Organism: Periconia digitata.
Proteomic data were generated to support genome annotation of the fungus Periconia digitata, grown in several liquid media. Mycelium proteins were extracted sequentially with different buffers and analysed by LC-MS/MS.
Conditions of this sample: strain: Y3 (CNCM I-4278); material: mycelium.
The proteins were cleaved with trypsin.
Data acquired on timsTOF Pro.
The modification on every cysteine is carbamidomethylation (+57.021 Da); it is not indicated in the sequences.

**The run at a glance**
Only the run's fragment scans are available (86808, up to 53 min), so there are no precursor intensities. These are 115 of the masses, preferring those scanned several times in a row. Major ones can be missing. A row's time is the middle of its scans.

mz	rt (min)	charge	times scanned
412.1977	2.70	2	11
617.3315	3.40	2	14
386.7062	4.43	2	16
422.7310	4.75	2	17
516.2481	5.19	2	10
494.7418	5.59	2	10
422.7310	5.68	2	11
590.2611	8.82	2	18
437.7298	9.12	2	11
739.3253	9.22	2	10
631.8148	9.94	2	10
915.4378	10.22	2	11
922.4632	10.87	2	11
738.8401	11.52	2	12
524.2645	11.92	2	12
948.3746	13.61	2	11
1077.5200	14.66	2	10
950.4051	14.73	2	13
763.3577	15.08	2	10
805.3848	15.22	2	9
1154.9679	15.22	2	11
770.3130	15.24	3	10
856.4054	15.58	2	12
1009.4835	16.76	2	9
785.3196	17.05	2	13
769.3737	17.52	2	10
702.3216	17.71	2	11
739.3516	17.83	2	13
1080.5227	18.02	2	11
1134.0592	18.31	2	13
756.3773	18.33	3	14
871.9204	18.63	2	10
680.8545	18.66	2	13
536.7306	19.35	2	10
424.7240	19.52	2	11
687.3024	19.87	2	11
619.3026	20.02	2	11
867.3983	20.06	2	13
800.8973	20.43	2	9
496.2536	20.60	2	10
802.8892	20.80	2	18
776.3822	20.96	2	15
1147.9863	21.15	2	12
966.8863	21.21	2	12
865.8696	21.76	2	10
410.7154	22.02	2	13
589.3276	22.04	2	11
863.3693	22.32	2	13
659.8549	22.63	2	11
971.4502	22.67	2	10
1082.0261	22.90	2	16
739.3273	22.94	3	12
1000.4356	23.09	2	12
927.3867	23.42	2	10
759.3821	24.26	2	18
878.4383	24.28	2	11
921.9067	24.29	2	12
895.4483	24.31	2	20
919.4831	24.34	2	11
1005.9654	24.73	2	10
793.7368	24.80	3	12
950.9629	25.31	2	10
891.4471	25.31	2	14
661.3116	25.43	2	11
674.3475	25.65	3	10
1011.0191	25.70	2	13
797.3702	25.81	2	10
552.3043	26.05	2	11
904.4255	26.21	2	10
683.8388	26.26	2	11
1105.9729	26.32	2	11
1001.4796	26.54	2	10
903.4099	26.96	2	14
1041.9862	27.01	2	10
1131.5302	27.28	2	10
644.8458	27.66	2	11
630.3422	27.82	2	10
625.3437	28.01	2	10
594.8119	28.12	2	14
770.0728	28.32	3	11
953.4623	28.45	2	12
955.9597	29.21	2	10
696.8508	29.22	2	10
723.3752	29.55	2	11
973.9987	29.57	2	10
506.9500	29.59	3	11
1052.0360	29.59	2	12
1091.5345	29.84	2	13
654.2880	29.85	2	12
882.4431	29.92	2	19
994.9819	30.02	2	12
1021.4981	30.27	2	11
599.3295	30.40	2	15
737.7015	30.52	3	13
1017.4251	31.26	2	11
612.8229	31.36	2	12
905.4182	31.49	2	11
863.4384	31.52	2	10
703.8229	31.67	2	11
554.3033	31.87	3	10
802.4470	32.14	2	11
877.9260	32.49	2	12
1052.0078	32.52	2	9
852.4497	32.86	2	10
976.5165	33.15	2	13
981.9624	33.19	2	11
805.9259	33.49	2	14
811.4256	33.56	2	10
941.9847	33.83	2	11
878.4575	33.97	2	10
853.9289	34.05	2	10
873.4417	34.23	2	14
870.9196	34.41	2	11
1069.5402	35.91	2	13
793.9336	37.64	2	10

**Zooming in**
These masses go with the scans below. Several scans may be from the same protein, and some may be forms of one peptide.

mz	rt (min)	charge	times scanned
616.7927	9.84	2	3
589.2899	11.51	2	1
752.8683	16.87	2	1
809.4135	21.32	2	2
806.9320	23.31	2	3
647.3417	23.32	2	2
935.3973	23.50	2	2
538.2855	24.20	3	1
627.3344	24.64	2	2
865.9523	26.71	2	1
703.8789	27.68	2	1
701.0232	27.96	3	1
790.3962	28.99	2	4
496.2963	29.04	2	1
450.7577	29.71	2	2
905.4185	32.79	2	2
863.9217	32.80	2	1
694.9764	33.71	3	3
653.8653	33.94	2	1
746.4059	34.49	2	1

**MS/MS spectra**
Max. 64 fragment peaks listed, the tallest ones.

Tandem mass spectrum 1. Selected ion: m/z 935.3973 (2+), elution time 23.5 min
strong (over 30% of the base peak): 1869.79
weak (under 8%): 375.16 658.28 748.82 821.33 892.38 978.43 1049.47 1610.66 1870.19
Rank 1: PYNPADYAPGEGYAGDGR, 60%
Source protein: Senescence domain-containing protein (PDIGIT_LOCUS12817, A0A9W4UPU6), if the peptide is right
Peak identities: prec (1869.79), b8 (892.38), y10 (978.43), b7 (821.33), y11 (1049.47), b6 (658.28), b3 (375.16)

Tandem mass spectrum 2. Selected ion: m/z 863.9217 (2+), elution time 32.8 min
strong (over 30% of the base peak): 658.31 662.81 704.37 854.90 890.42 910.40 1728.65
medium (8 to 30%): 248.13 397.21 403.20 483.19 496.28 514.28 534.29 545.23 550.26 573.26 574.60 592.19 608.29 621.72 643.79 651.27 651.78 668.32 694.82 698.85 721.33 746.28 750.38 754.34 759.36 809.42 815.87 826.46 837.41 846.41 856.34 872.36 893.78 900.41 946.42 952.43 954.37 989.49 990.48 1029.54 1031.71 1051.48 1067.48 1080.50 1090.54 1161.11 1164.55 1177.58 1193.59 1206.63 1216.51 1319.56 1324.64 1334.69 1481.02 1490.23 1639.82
Rank 1: SMIAFSTVADGISQSGR, 99%
Source protein: Senescence domain-containing protein (PDIGIT_LOCUS12817, A0A9W4UPU6)
Peak identities: y7 (704.37), prec-H2O++ (854.90), y9 (890.42), y16 (1639.82), b5 (550.26), y13 (1324.64), y12 (1177.58), b11 (1080.50), y10 (989.49), b8 (837.41), y11 (1090.54), a8 (809.42), b12 (1193.59), b4 (403.20)

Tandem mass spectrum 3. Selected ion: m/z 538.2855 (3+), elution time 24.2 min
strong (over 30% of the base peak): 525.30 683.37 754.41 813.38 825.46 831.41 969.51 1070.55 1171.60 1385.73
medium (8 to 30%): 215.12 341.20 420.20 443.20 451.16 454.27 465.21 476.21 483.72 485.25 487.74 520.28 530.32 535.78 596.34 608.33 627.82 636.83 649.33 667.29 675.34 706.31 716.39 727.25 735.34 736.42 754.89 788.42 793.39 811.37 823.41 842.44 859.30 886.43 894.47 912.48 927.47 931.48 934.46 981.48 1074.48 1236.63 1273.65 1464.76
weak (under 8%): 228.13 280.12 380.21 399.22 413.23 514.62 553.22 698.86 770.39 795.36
Rank 1: NLLTTTGSAASAAIGHK, 99%
Source protein: Senescence domain-containing protein (PDIGIT_LOCUS12817, A0A9W4UPU6)
Peak identities: y7 (683.37), y8 (754.41), y13 (1171.60), y11 (969.51), y9 (825.46), y15 (1385.73), b5-H2O (525.30), y12 (1070.55), y6 (596.34), y10 (912.48), y14-H2O++ (627.82), y10-H2O (894.47), y14++ (636.83), y4 (454.27), b8 (788.42), y12++ (535.78), y11++ (485.25), y8-H2O (736.42), b9-NH3 (842.44), y9++ (413.23), b8-H2O (770.39), b2 (228.13)

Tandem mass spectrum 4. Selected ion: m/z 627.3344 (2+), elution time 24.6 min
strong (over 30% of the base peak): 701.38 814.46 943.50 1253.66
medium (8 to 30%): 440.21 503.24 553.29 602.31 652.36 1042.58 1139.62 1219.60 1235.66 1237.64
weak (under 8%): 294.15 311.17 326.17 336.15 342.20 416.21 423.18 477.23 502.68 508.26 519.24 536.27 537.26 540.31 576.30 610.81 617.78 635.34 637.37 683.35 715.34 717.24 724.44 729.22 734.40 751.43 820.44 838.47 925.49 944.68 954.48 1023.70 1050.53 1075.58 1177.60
Rank 1: NPVEIVVSPDGK, 99%
Source protein: Senescence domain-containing protein (PDIGIT_LOCUS12817, A0A9W4UPU6)
Peak identities: prec (1253.66), y9 (943.50), y7 (701.38), y8 (814.46), y6 (602.31), y11 (1139.62), y5 (503.24), y10 (1042.58), b5 (553.29), b4 (440.21), b6 (652.36), y4 (416.21), b7 (751.43), b3 (311.17), y9-H2O (925.49), b3-NH3 (294.15), b8-H2O (820.44), b7-NH3 (734.40), b8 (838.47), b6-NH3 (635.34), b5-NH3 (536.27), b4-NH3 (423.18), b10 (1050.53), int VEI (342.20), int PVE (326.17)

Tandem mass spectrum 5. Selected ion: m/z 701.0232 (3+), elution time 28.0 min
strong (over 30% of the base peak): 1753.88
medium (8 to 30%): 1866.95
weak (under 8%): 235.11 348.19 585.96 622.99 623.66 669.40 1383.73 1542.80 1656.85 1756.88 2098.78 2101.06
Rank 1: AYLPDGTPNPDYKPGLLNR, 90%
Source protein: Senescence domain-containing protein (PDIGIT_LOCUS12817, A0A9W4UPU6)
Peak identities: y16 (1753.88), y17 (1866.95), prec (2101.06), y12 (1383.73), y17+++ (622.99), b3 (348.19), b2 (235.11), y15 (1656.85), y6 (669.40)

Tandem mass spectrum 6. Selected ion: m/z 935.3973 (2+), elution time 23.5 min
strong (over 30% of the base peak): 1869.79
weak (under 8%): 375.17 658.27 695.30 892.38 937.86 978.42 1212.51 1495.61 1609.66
Rank 1: PYNPADYAPGEGYAGDGR, 90%
Source protein: Senescence domain-containing protein (PDIGIT_LOCUS12817, A0A9W4UPU6)
Peak identities: prec (1869.79), y10 (978.42), y16 (1609.66), b8 (892.38), b6 (658.27), y15 (1495.61), y12 (1212.51), y7 (695.30), b3 (375.17)

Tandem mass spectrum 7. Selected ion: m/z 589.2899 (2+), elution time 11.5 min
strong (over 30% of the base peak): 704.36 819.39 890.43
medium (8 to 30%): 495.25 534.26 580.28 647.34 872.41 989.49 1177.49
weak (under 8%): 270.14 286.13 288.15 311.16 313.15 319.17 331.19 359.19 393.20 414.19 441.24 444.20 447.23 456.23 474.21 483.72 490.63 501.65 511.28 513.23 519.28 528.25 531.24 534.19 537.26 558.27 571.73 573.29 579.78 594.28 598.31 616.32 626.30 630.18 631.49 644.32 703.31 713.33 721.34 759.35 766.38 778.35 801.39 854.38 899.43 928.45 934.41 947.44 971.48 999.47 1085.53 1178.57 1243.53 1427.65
Relative to scan 2, this peptide measures about 549.26 Da lighter. The peaks in common include that scan's y7, y9 and y10. Shifted by that mass: scan 2's b8 to 288.15 (b3 here), b11 to 531.24 (b6 here), b12 to 644.32 (b7 here).
Rank 1: STVADGISQSGR, 99%
Source protein: Senescence domain-containing protein (PDIGIT_LOCUS12817, A0A9W4UPU6)
Peak identities: y9 (890.43), y8 (819.39), y7 (704.36), y5 (534.26), y10 (989.49), prec-H2O++ (580.28), y6 (647.34), y10++ (495.25), y9-H2O (872.41), b3-H2O (270.14), b7 (644.32), a7 (616.32), y8-H2O (801.39), b5 (474.21), y3 (319.17), y10-H2O (971.48), b4 (359.19), b3 (288.15), b6 (531.24), b6-H2O (513.23), y4 (447.23), b7-H2O (626.30), y11-NH3++ (537.26)

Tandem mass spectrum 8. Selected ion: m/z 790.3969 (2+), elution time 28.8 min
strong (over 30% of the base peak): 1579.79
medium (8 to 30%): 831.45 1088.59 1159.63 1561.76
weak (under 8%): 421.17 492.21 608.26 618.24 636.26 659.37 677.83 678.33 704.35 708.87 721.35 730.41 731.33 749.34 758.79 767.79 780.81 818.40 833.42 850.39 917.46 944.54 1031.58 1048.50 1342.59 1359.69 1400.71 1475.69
Rank 1: YGAEAGSLTADLAGGVK, 99%
Source protein: Senescence domain-containing protein (PDIGIT_LOCUS12817, A0A9W4UPU6)
Peak identities: prec (1579.79), y12 (1088.59), y9 (831.45), y13 (1159.63), y10 (944.54), y8 (730.41), b8-H2O (731.33), b4 (421.17), b8 (749.34), b5 (492.21), b9 (850.39), y11 (1031.58), a8 (721.35), y7 (659.37), b7 (636.26), a7 (608.26), y16++ (708.87)

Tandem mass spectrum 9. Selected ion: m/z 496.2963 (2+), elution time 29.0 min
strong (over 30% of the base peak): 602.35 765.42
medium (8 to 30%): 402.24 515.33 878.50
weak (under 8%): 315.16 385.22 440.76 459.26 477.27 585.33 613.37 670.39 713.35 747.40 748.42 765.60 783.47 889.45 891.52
Rank 1: LLYSIGGIR, 99%
Source protein: Senescence domain-containing protein (PDIGIT_LOCUS12817, A0A9W4UPU6)
Peak identities: y7 (765.42), y6 (602.35), y8 (878.50), y5 (515.33), y4 (402.24), y7-H2O (747.40), y4-NH3 (385.22), y6-NH3 (585.33), b4 (477.27), int SIGG (315.16), b4-H2O (459.26)

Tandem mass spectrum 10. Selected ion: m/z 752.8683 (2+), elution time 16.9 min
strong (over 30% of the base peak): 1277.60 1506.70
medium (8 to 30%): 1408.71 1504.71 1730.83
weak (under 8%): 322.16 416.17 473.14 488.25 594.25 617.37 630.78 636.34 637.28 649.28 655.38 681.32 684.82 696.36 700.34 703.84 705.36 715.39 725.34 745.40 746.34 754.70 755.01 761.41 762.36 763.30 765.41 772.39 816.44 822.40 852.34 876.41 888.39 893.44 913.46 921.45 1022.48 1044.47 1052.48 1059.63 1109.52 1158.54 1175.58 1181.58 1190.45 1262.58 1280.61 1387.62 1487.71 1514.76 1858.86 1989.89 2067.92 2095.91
Rank 1: VQPASEEYLQNAR, 60%
Source protein: Senescence domain-containing protein (PDIGIT_LOCUS12817, A0A9W4UPU6), if the peptide is right
Peak identities: y11 (1277.60), y9 (1109.52), y8 (1022.48), y11-NH3++ (630.78), y7-NH3 (876.41), y7 (893.44), y4 (488.25)

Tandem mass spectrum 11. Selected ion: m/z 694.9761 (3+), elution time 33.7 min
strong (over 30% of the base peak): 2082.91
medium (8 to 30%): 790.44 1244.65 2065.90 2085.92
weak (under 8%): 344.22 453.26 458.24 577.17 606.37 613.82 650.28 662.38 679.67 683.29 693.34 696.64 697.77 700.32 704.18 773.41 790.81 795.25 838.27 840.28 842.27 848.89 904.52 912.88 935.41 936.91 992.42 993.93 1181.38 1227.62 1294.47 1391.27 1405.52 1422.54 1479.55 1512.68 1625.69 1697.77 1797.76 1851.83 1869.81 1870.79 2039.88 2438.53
Rank 1: not identified

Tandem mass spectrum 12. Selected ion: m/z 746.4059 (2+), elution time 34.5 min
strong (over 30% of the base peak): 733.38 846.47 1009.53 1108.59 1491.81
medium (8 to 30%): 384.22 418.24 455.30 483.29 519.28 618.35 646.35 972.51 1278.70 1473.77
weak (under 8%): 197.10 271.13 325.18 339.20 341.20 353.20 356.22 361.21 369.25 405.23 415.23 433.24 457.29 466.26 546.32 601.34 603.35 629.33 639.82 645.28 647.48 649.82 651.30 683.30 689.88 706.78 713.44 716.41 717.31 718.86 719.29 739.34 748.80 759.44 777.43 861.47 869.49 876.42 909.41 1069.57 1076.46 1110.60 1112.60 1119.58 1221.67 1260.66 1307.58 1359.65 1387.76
Rank 1: NVGLVYIDVTGVSR, 99%
Source protein: Senescence domain-containing protein (PDIGIT_LOCUS12817, A0A9W4UPU6)
Peak identities: y9 (1009.53), prec (1491.81), y7 (733.38), y10 (1108.59), y8 (846.47), y12 (1278.70), b4 (384.22), b5 (483.29), a5 (455.30), y5 (519.28), b6 (646.35), y4 (418.24), y6 (618.35), b7 (759.44), b3 (271.13), y6-NH3 (601.34), b6-NH3 (629.33), a4 (356.22), y11 (1221.67), int GLVY (433.24), b5-NH3 (466.26), y3 (361.21), y8-NH3++ (415.23)

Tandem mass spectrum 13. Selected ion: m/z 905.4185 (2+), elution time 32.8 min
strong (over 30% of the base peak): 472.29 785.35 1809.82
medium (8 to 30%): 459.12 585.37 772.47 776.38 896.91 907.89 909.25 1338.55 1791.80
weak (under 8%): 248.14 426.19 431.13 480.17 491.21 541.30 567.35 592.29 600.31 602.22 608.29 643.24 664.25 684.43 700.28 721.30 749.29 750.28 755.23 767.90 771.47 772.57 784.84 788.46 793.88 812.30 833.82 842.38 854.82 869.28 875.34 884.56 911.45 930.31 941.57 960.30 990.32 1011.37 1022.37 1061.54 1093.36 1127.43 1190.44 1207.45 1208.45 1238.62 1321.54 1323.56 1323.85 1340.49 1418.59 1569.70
Rank 1: DCSNYDNGISVIPISR, 99%
Source protein: Uncharacterized protein (PDIGIT_LOCUS4138, A0A9W4XSF9)
Peak identities: prec (1809.82), y4 (472.29), b12 (1338.55), b8-NH3 (909.25), y5 (585.37), prec-NH3++ (896.91), b4-H2O (459.12), b13-NH3 (1418.59), y6 (684.43), b11-NH3 (1208.45), b12-NH3 (1321.54), y8 (884.56), b11-H2O (1207.45), int SNYD (480.17), y5-H2O (567.35), y14++ (767.90), b7 (869.28), y7 (771.47), b6 (755.23), y9 (941.57)

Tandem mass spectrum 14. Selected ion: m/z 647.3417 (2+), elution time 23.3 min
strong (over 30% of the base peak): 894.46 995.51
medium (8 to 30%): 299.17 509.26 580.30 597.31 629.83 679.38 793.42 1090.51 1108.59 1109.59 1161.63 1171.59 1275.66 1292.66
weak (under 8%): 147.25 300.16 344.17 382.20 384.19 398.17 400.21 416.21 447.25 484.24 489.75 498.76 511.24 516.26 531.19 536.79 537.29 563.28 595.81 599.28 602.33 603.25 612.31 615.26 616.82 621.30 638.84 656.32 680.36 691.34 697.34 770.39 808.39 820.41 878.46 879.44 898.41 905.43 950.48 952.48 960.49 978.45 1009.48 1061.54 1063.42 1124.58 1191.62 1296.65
Rank 1: NALTTNVAGFSAK, 99%
Source protein: Senescence domain-containing protein (PDIGIT_LOCUS12817, A0A9W4UPU6)
Peak identities: y10 (995.51), y9 (894.46), y11 iso1 (1109.59), y11 (1108.59), y8 (793.42), y6 (580.30), y7 (679.38), y12-H2O (1161.63), b3 (299.17), b6-H2O (597.31), b7-NH3 (697.34), prec-NH3++ (638.84), b5-NH3 (484.24), y10-NH3++ (489.75), y6-NH3 (563.28), b4-H2O (382.20)

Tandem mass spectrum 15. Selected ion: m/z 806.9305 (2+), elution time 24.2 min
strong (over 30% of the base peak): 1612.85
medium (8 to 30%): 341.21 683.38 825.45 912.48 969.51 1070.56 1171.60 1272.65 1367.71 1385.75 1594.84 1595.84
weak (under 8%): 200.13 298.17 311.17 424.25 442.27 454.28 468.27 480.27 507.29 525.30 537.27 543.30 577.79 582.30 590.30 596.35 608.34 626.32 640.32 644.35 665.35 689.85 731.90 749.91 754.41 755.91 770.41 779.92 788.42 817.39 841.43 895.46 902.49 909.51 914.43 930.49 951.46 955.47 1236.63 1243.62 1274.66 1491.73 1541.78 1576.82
Same neutral mass as scan 3, at another charge and at about the same time. Recurring here: scan 3's y7, y8, y9, y10, y11, y12, y13 and y15.
Rank 1: NLLTTTGSAASAAIGHK, 99%
Source protein: Senescence domain-containing protein (PDIGIT_LOCUS12817, A0A9W4UPU6)
Peak identities: prec (1612.85), y11 (969.51), y15 (1385.75), y14 (1272.65), y13 (1171.60), y12 (1070.56), y7 (683.38), y9 (825.45), y10 (912.48), y15-H2O (1367.71), y8 (754.41), b4 (442.27), y6 (596.35), b10 (930.49), b5-H2O (525.30), b5 (543.30), b6 (644.35), b4-H2O (424.25), y10-NH3 (895.46), b8 (788.42), y16++ (749.91), b9-H2O (841.43), y4 (454.28), b8-H2O (770.41), y13-NH3++ (577.79), a10 (902.49)

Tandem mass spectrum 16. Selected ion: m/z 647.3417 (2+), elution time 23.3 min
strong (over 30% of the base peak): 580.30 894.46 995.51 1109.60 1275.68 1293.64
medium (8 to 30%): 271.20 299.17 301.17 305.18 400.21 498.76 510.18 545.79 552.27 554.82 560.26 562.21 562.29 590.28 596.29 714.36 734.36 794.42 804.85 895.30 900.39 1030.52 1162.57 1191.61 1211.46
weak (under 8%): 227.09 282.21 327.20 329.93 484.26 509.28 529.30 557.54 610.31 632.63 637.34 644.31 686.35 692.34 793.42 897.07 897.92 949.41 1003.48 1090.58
The same precursor as scan 14 and at about the same time. Recurring here: that scan's b3, y6, y8, y9 and y10.
Rank 1: NALTTNVAGFSAK, 99%
Source protein: Senescence domain-containing protein (PDIGIT_LOCUS12817, A0A9W4UPU6)
Peak identities: y9 (894.46), y10 (995.51), y6 (580.30), b3 (299.17), b4 (400.21), y11-H2O++ (545.79), y6-H2O (562.29), b7 (714.36), y3 (305.18), y11-H2O (1090.58), y8 (793.42), y5 (509.28)

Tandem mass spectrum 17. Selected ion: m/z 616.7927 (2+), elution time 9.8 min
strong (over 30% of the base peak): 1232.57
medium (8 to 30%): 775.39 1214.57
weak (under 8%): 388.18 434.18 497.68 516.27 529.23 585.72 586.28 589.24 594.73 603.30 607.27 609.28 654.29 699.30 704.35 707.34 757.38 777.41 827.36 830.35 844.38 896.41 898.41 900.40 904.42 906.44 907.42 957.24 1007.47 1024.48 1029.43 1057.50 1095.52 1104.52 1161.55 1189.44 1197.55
Rank 1: HAQNFTAGAMGK, 90%
Source protein: Senescence domain-containing protein (PDIGIT_LOCUS12817, A0A9W4UPU6)
Peak identities: prec (1232.57), b9 (898.41), y10 (1024.48), y10-NH3 (1007.47), b8 (827.36), y9 (896.41), y11 (1095.52), b4-NH3 (434.18)

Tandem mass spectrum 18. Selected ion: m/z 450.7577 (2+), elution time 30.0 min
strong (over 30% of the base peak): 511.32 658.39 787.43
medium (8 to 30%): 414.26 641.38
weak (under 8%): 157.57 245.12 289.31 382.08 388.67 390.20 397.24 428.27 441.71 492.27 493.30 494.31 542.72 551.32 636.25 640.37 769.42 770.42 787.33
Rank 1: IEFPPLGK, 90%
Source protein: Senescence domain-containing protein (PDIGIT_LOCUS12817, A0A9W4UPU6)
Peak identities: y6 (658.39), y5 (511.32), y7 (787.43), y4 (414.26), b3 (390.20), y4-NH3 (397.24), y7-H2O (769.42)

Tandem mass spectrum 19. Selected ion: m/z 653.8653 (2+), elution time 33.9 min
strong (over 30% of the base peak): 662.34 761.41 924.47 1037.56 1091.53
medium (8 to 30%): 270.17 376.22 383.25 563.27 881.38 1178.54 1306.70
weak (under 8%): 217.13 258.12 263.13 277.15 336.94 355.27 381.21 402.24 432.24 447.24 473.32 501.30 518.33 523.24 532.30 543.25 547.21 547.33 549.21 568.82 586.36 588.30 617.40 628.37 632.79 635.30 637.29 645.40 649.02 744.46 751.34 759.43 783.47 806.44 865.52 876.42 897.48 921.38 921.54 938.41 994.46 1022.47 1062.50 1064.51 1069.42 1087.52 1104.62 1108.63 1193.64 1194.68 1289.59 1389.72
Rank 1: LGVLYVVDSVSR, 99%
Source protein: Uncharacterized protein (PDIGIT_LOCUS4138, A0A9W4XSF9)
Peak identities: y8 (924.47), y7 (761.41), y9 (1037.56), y6 (662.34), y5 (563.27), b3 (270.17), int VLY (376.22), b6 (645.40), b7 (744.46), a6 (617.40), y7++ (381.21), y11 (1193.64), y10++ (568.82)

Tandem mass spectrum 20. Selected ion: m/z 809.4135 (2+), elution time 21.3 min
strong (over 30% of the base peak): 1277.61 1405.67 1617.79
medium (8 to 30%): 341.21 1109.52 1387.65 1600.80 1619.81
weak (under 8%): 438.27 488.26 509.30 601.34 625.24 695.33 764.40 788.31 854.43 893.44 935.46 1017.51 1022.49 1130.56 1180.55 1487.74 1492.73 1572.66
Rank 1: IVQPASEEYLQNAR, 99%
Source protein: Senescence domain-containing protein (PDIGIT_LOCUS12817, A0A9W4UPU6)
Peak identities: y11 (1277.61), y12 (1405.67), y12-H2O (1387.65), y9 (1109.52), b3 (341.21), y7 (893.44), y6 (764.40), y8 (1022.49), b9 (1017.51), y5 (601.34), b5 (509.30), y10 (1180.55), y4 (488.26), b8 (854.43), b4 (438.27), y13-NH3 (1487.74), b10 (1130.56)

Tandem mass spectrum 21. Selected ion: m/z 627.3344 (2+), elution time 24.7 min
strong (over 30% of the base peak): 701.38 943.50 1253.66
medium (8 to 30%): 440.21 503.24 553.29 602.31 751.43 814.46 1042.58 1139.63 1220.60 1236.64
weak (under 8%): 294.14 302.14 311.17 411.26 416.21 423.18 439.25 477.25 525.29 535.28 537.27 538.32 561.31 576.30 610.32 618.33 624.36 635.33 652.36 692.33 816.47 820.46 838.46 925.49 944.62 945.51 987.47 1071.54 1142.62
The same precursor as scan 4 and at about the same time. Recurring here: that scan's y4, y5, y6, y7, y8, y9, y10 and y11.
Rank 1: NPVEIVVSPDGK, 99%
Source protein: Senescence domain-containing protein (PDIGIT_LOCUS12817, A0A9W4UPU6)
Peak identities: prec (1253.66), y9 (943.50), y7 (701.38), y8 (814.46), y11 (1139.63), y6 (602.31), y5 (503.24), b5 (553.29), b4 (440.21), y10 (1042.58), b7 (751.43), y9-H2O (925.49), y4 (416.21), b6 (652.36), b6-NH3 (635.33), b3 (311.17), b4-NH3 (423.18), b3-NH3 (294.14), b8 (838.46), prec-H2O++ (618.33), a6 (624.36), int PVEI (439.25), y11-H2O++ (561.31), b8-H2O (820.46), b5-H2O (535.28), int PVEIV (538.32)

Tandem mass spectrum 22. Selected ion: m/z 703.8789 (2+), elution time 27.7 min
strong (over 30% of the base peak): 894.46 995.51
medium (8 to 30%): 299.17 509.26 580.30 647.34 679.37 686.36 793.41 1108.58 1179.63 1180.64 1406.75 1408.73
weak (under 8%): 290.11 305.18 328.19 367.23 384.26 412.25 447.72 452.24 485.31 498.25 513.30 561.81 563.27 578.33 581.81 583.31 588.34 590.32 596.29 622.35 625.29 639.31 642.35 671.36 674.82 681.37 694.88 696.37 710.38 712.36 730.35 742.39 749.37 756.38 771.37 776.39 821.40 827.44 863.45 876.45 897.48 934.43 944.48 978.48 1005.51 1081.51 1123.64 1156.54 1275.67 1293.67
Relative to scan 14, this peptide measures about 113.07 Da heavier. The peaks in common include that scan's y6, y7, y8, y9, y10 and y11. Moved by the same mass: scan 14's b3 to 412.25 (b4 here).
Rank 1: INALTTNVAGFSAK, 99%
Source protein: Senescence domain-containing protein (PDIGIT_LOCUS12817, A0A9W4UPU6)
Peak identities: y10 (995.51), y9 (894.46), y11 (1108.58), y6 (580.30), prec (1406.75), b3 (299.17), y12 iso1 (1180.64), y12 (1179.63), y5 (509.26), y8 (793.41), y13++ (647.34), y7 (679.37), b8 (827.44), y4 (452.24), y8-NH3 (776.39), y13-H2O (1275.67), y13 (1293.67), prec-H2O++ (694.88), y3 (305.18), b4 (412.25), b5 (513.30), y9-H2O (876.45), y12++ (590.32), b7-H2O (710.38), y10-NH3 (978.48), y10++ (498.25), y12-NH3++ (581.81)

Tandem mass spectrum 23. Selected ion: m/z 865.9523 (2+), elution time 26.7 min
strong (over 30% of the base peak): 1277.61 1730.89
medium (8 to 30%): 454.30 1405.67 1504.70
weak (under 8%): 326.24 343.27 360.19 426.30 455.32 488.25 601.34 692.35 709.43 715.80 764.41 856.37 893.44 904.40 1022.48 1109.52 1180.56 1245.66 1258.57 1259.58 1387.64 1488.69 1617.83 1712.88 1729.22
Relative to scan 20, this peptide measures about 113.08 Da heavier. The peaks in common include that scan's y5, y6, y7, y8, y9, y10, y11 and y12. Moved by the same mass: that scan's b3 to 454.30 (b4 here).
Rank 1: IIVQPASEEYLQNAR, 99%
Source protein: Senescence domain-containing protein (PDIGIT_LOCUS12817, A0A9W4UPU6)
Peak identities: y11 (1277.61), y12 (1405.67), b4 (454.30), y12-H2O (1387.64), y7 (893.44), y9 (1109.52), y6 (764.41), y4 (488.25), y8 (1022.48), y14 (1617.83), b3 (326.24), b7 (709.43), y10 (1180.56), y3 (360.19), a4 (426.30), y5 (601.34)

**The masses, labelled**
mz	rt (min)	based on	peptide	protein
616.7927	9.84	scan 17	HAQNFTAGAMGK	Senescence domain-containing protein (A0A9W4UPU6)
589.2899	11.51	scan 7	STVADGISQSGR	Senescence domain-containing protein (A0A9W4UPU6)
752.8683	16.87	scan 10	VQPASEEYLQNAR (uncertain)	Senescence domain-containing protein (A0A9W4UPU6), if the peptide is right
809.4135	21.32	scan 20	IVQPASEEYLQNAR	Senescence domain-containing protein (A0A9W4UPU6)
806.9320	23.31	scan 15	NLLTTTGSAASAAIGHK	Senescence domain-containing protein (A0A9W4UPU6)
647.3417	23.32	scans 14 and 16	NALTTNVAGFSAK	Senescence domain-containing protein (A0A9W4UPU6)
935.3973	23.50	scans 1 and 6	PYNPADYAPGEGYAGDGR	Senescence domain-containing protein (A0A9W4UPU6)
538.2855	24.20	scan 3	NLLTTTGSAASAAIGHK	Senescence domain-containing protein (A0A9W4UPU6)
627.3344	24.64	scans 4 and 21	NPVEIVVSPDGK	Senescence domain-containing protein (A0A9W4UPU6)
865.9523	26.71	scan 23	IIVQPASEEYLQNAR	Senescence domain-containing protein (A0A9W4UPU6)
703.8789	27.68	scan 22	INALTTNVAGFSAK	Senescence domain-containing protein (A0A9W4UPU6)
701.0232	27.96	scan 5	AYLPDGTPNPDYKPGLLNR	Senescence domain-containing protein (A0A9W4UPU6)
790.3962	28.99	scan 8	YGAEAGSLTADLAGGVK	Senescence domain-containing protein (A0A9W4UPU6)
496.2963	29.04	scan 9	LLYSIGGIR	Senescence domain-containing protein (A0A9W4UPU6)
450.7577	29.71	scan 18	IEFPPLGK	Senescence domain-containing protein (A0A9W4UPU6)
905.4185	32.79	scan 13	DCSNYDNGISVIPISR	Uncharacterized protein (A0A9W4XSF9)
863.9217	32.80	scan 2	SMIAFSTVADGISQSGR	Senescence domain-containing protein (A0A9W4UPU6)
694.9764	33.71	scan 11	unlabelled	-
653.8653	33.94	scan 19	LGVLYVVDSVSR	Uncharacterized protein (A0A9W4XSF9)
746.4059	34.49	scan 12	NVGLVYIDVTGVSR	Senescence domain-containing protein (A0A9W4UPU6)

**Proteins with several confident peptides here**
- Scans 2, 3, 4, 5, 6, 7, 8, 9, 12, 14, 15, 16, 17, 18, 20, 21, 22 and 23: 15 peptides of Senescence domain-containing protein (PDIGIT_LOCUS12817, A0A9W4UPU6). These scans cover residues 9-17, 110-117, 157-174, 210-221, 223-237, 299-312, 320-331 and 338-421 of its 517 residues. Scans 1 and 10 may belong here too.
- Scans 13 and 19: 2 peptides of Uncharacterized protein (PDIGIT_LOCUS4138, A0A9W4XSF9). These scans cover residues 61-72 and 516-531 of its 652 residues.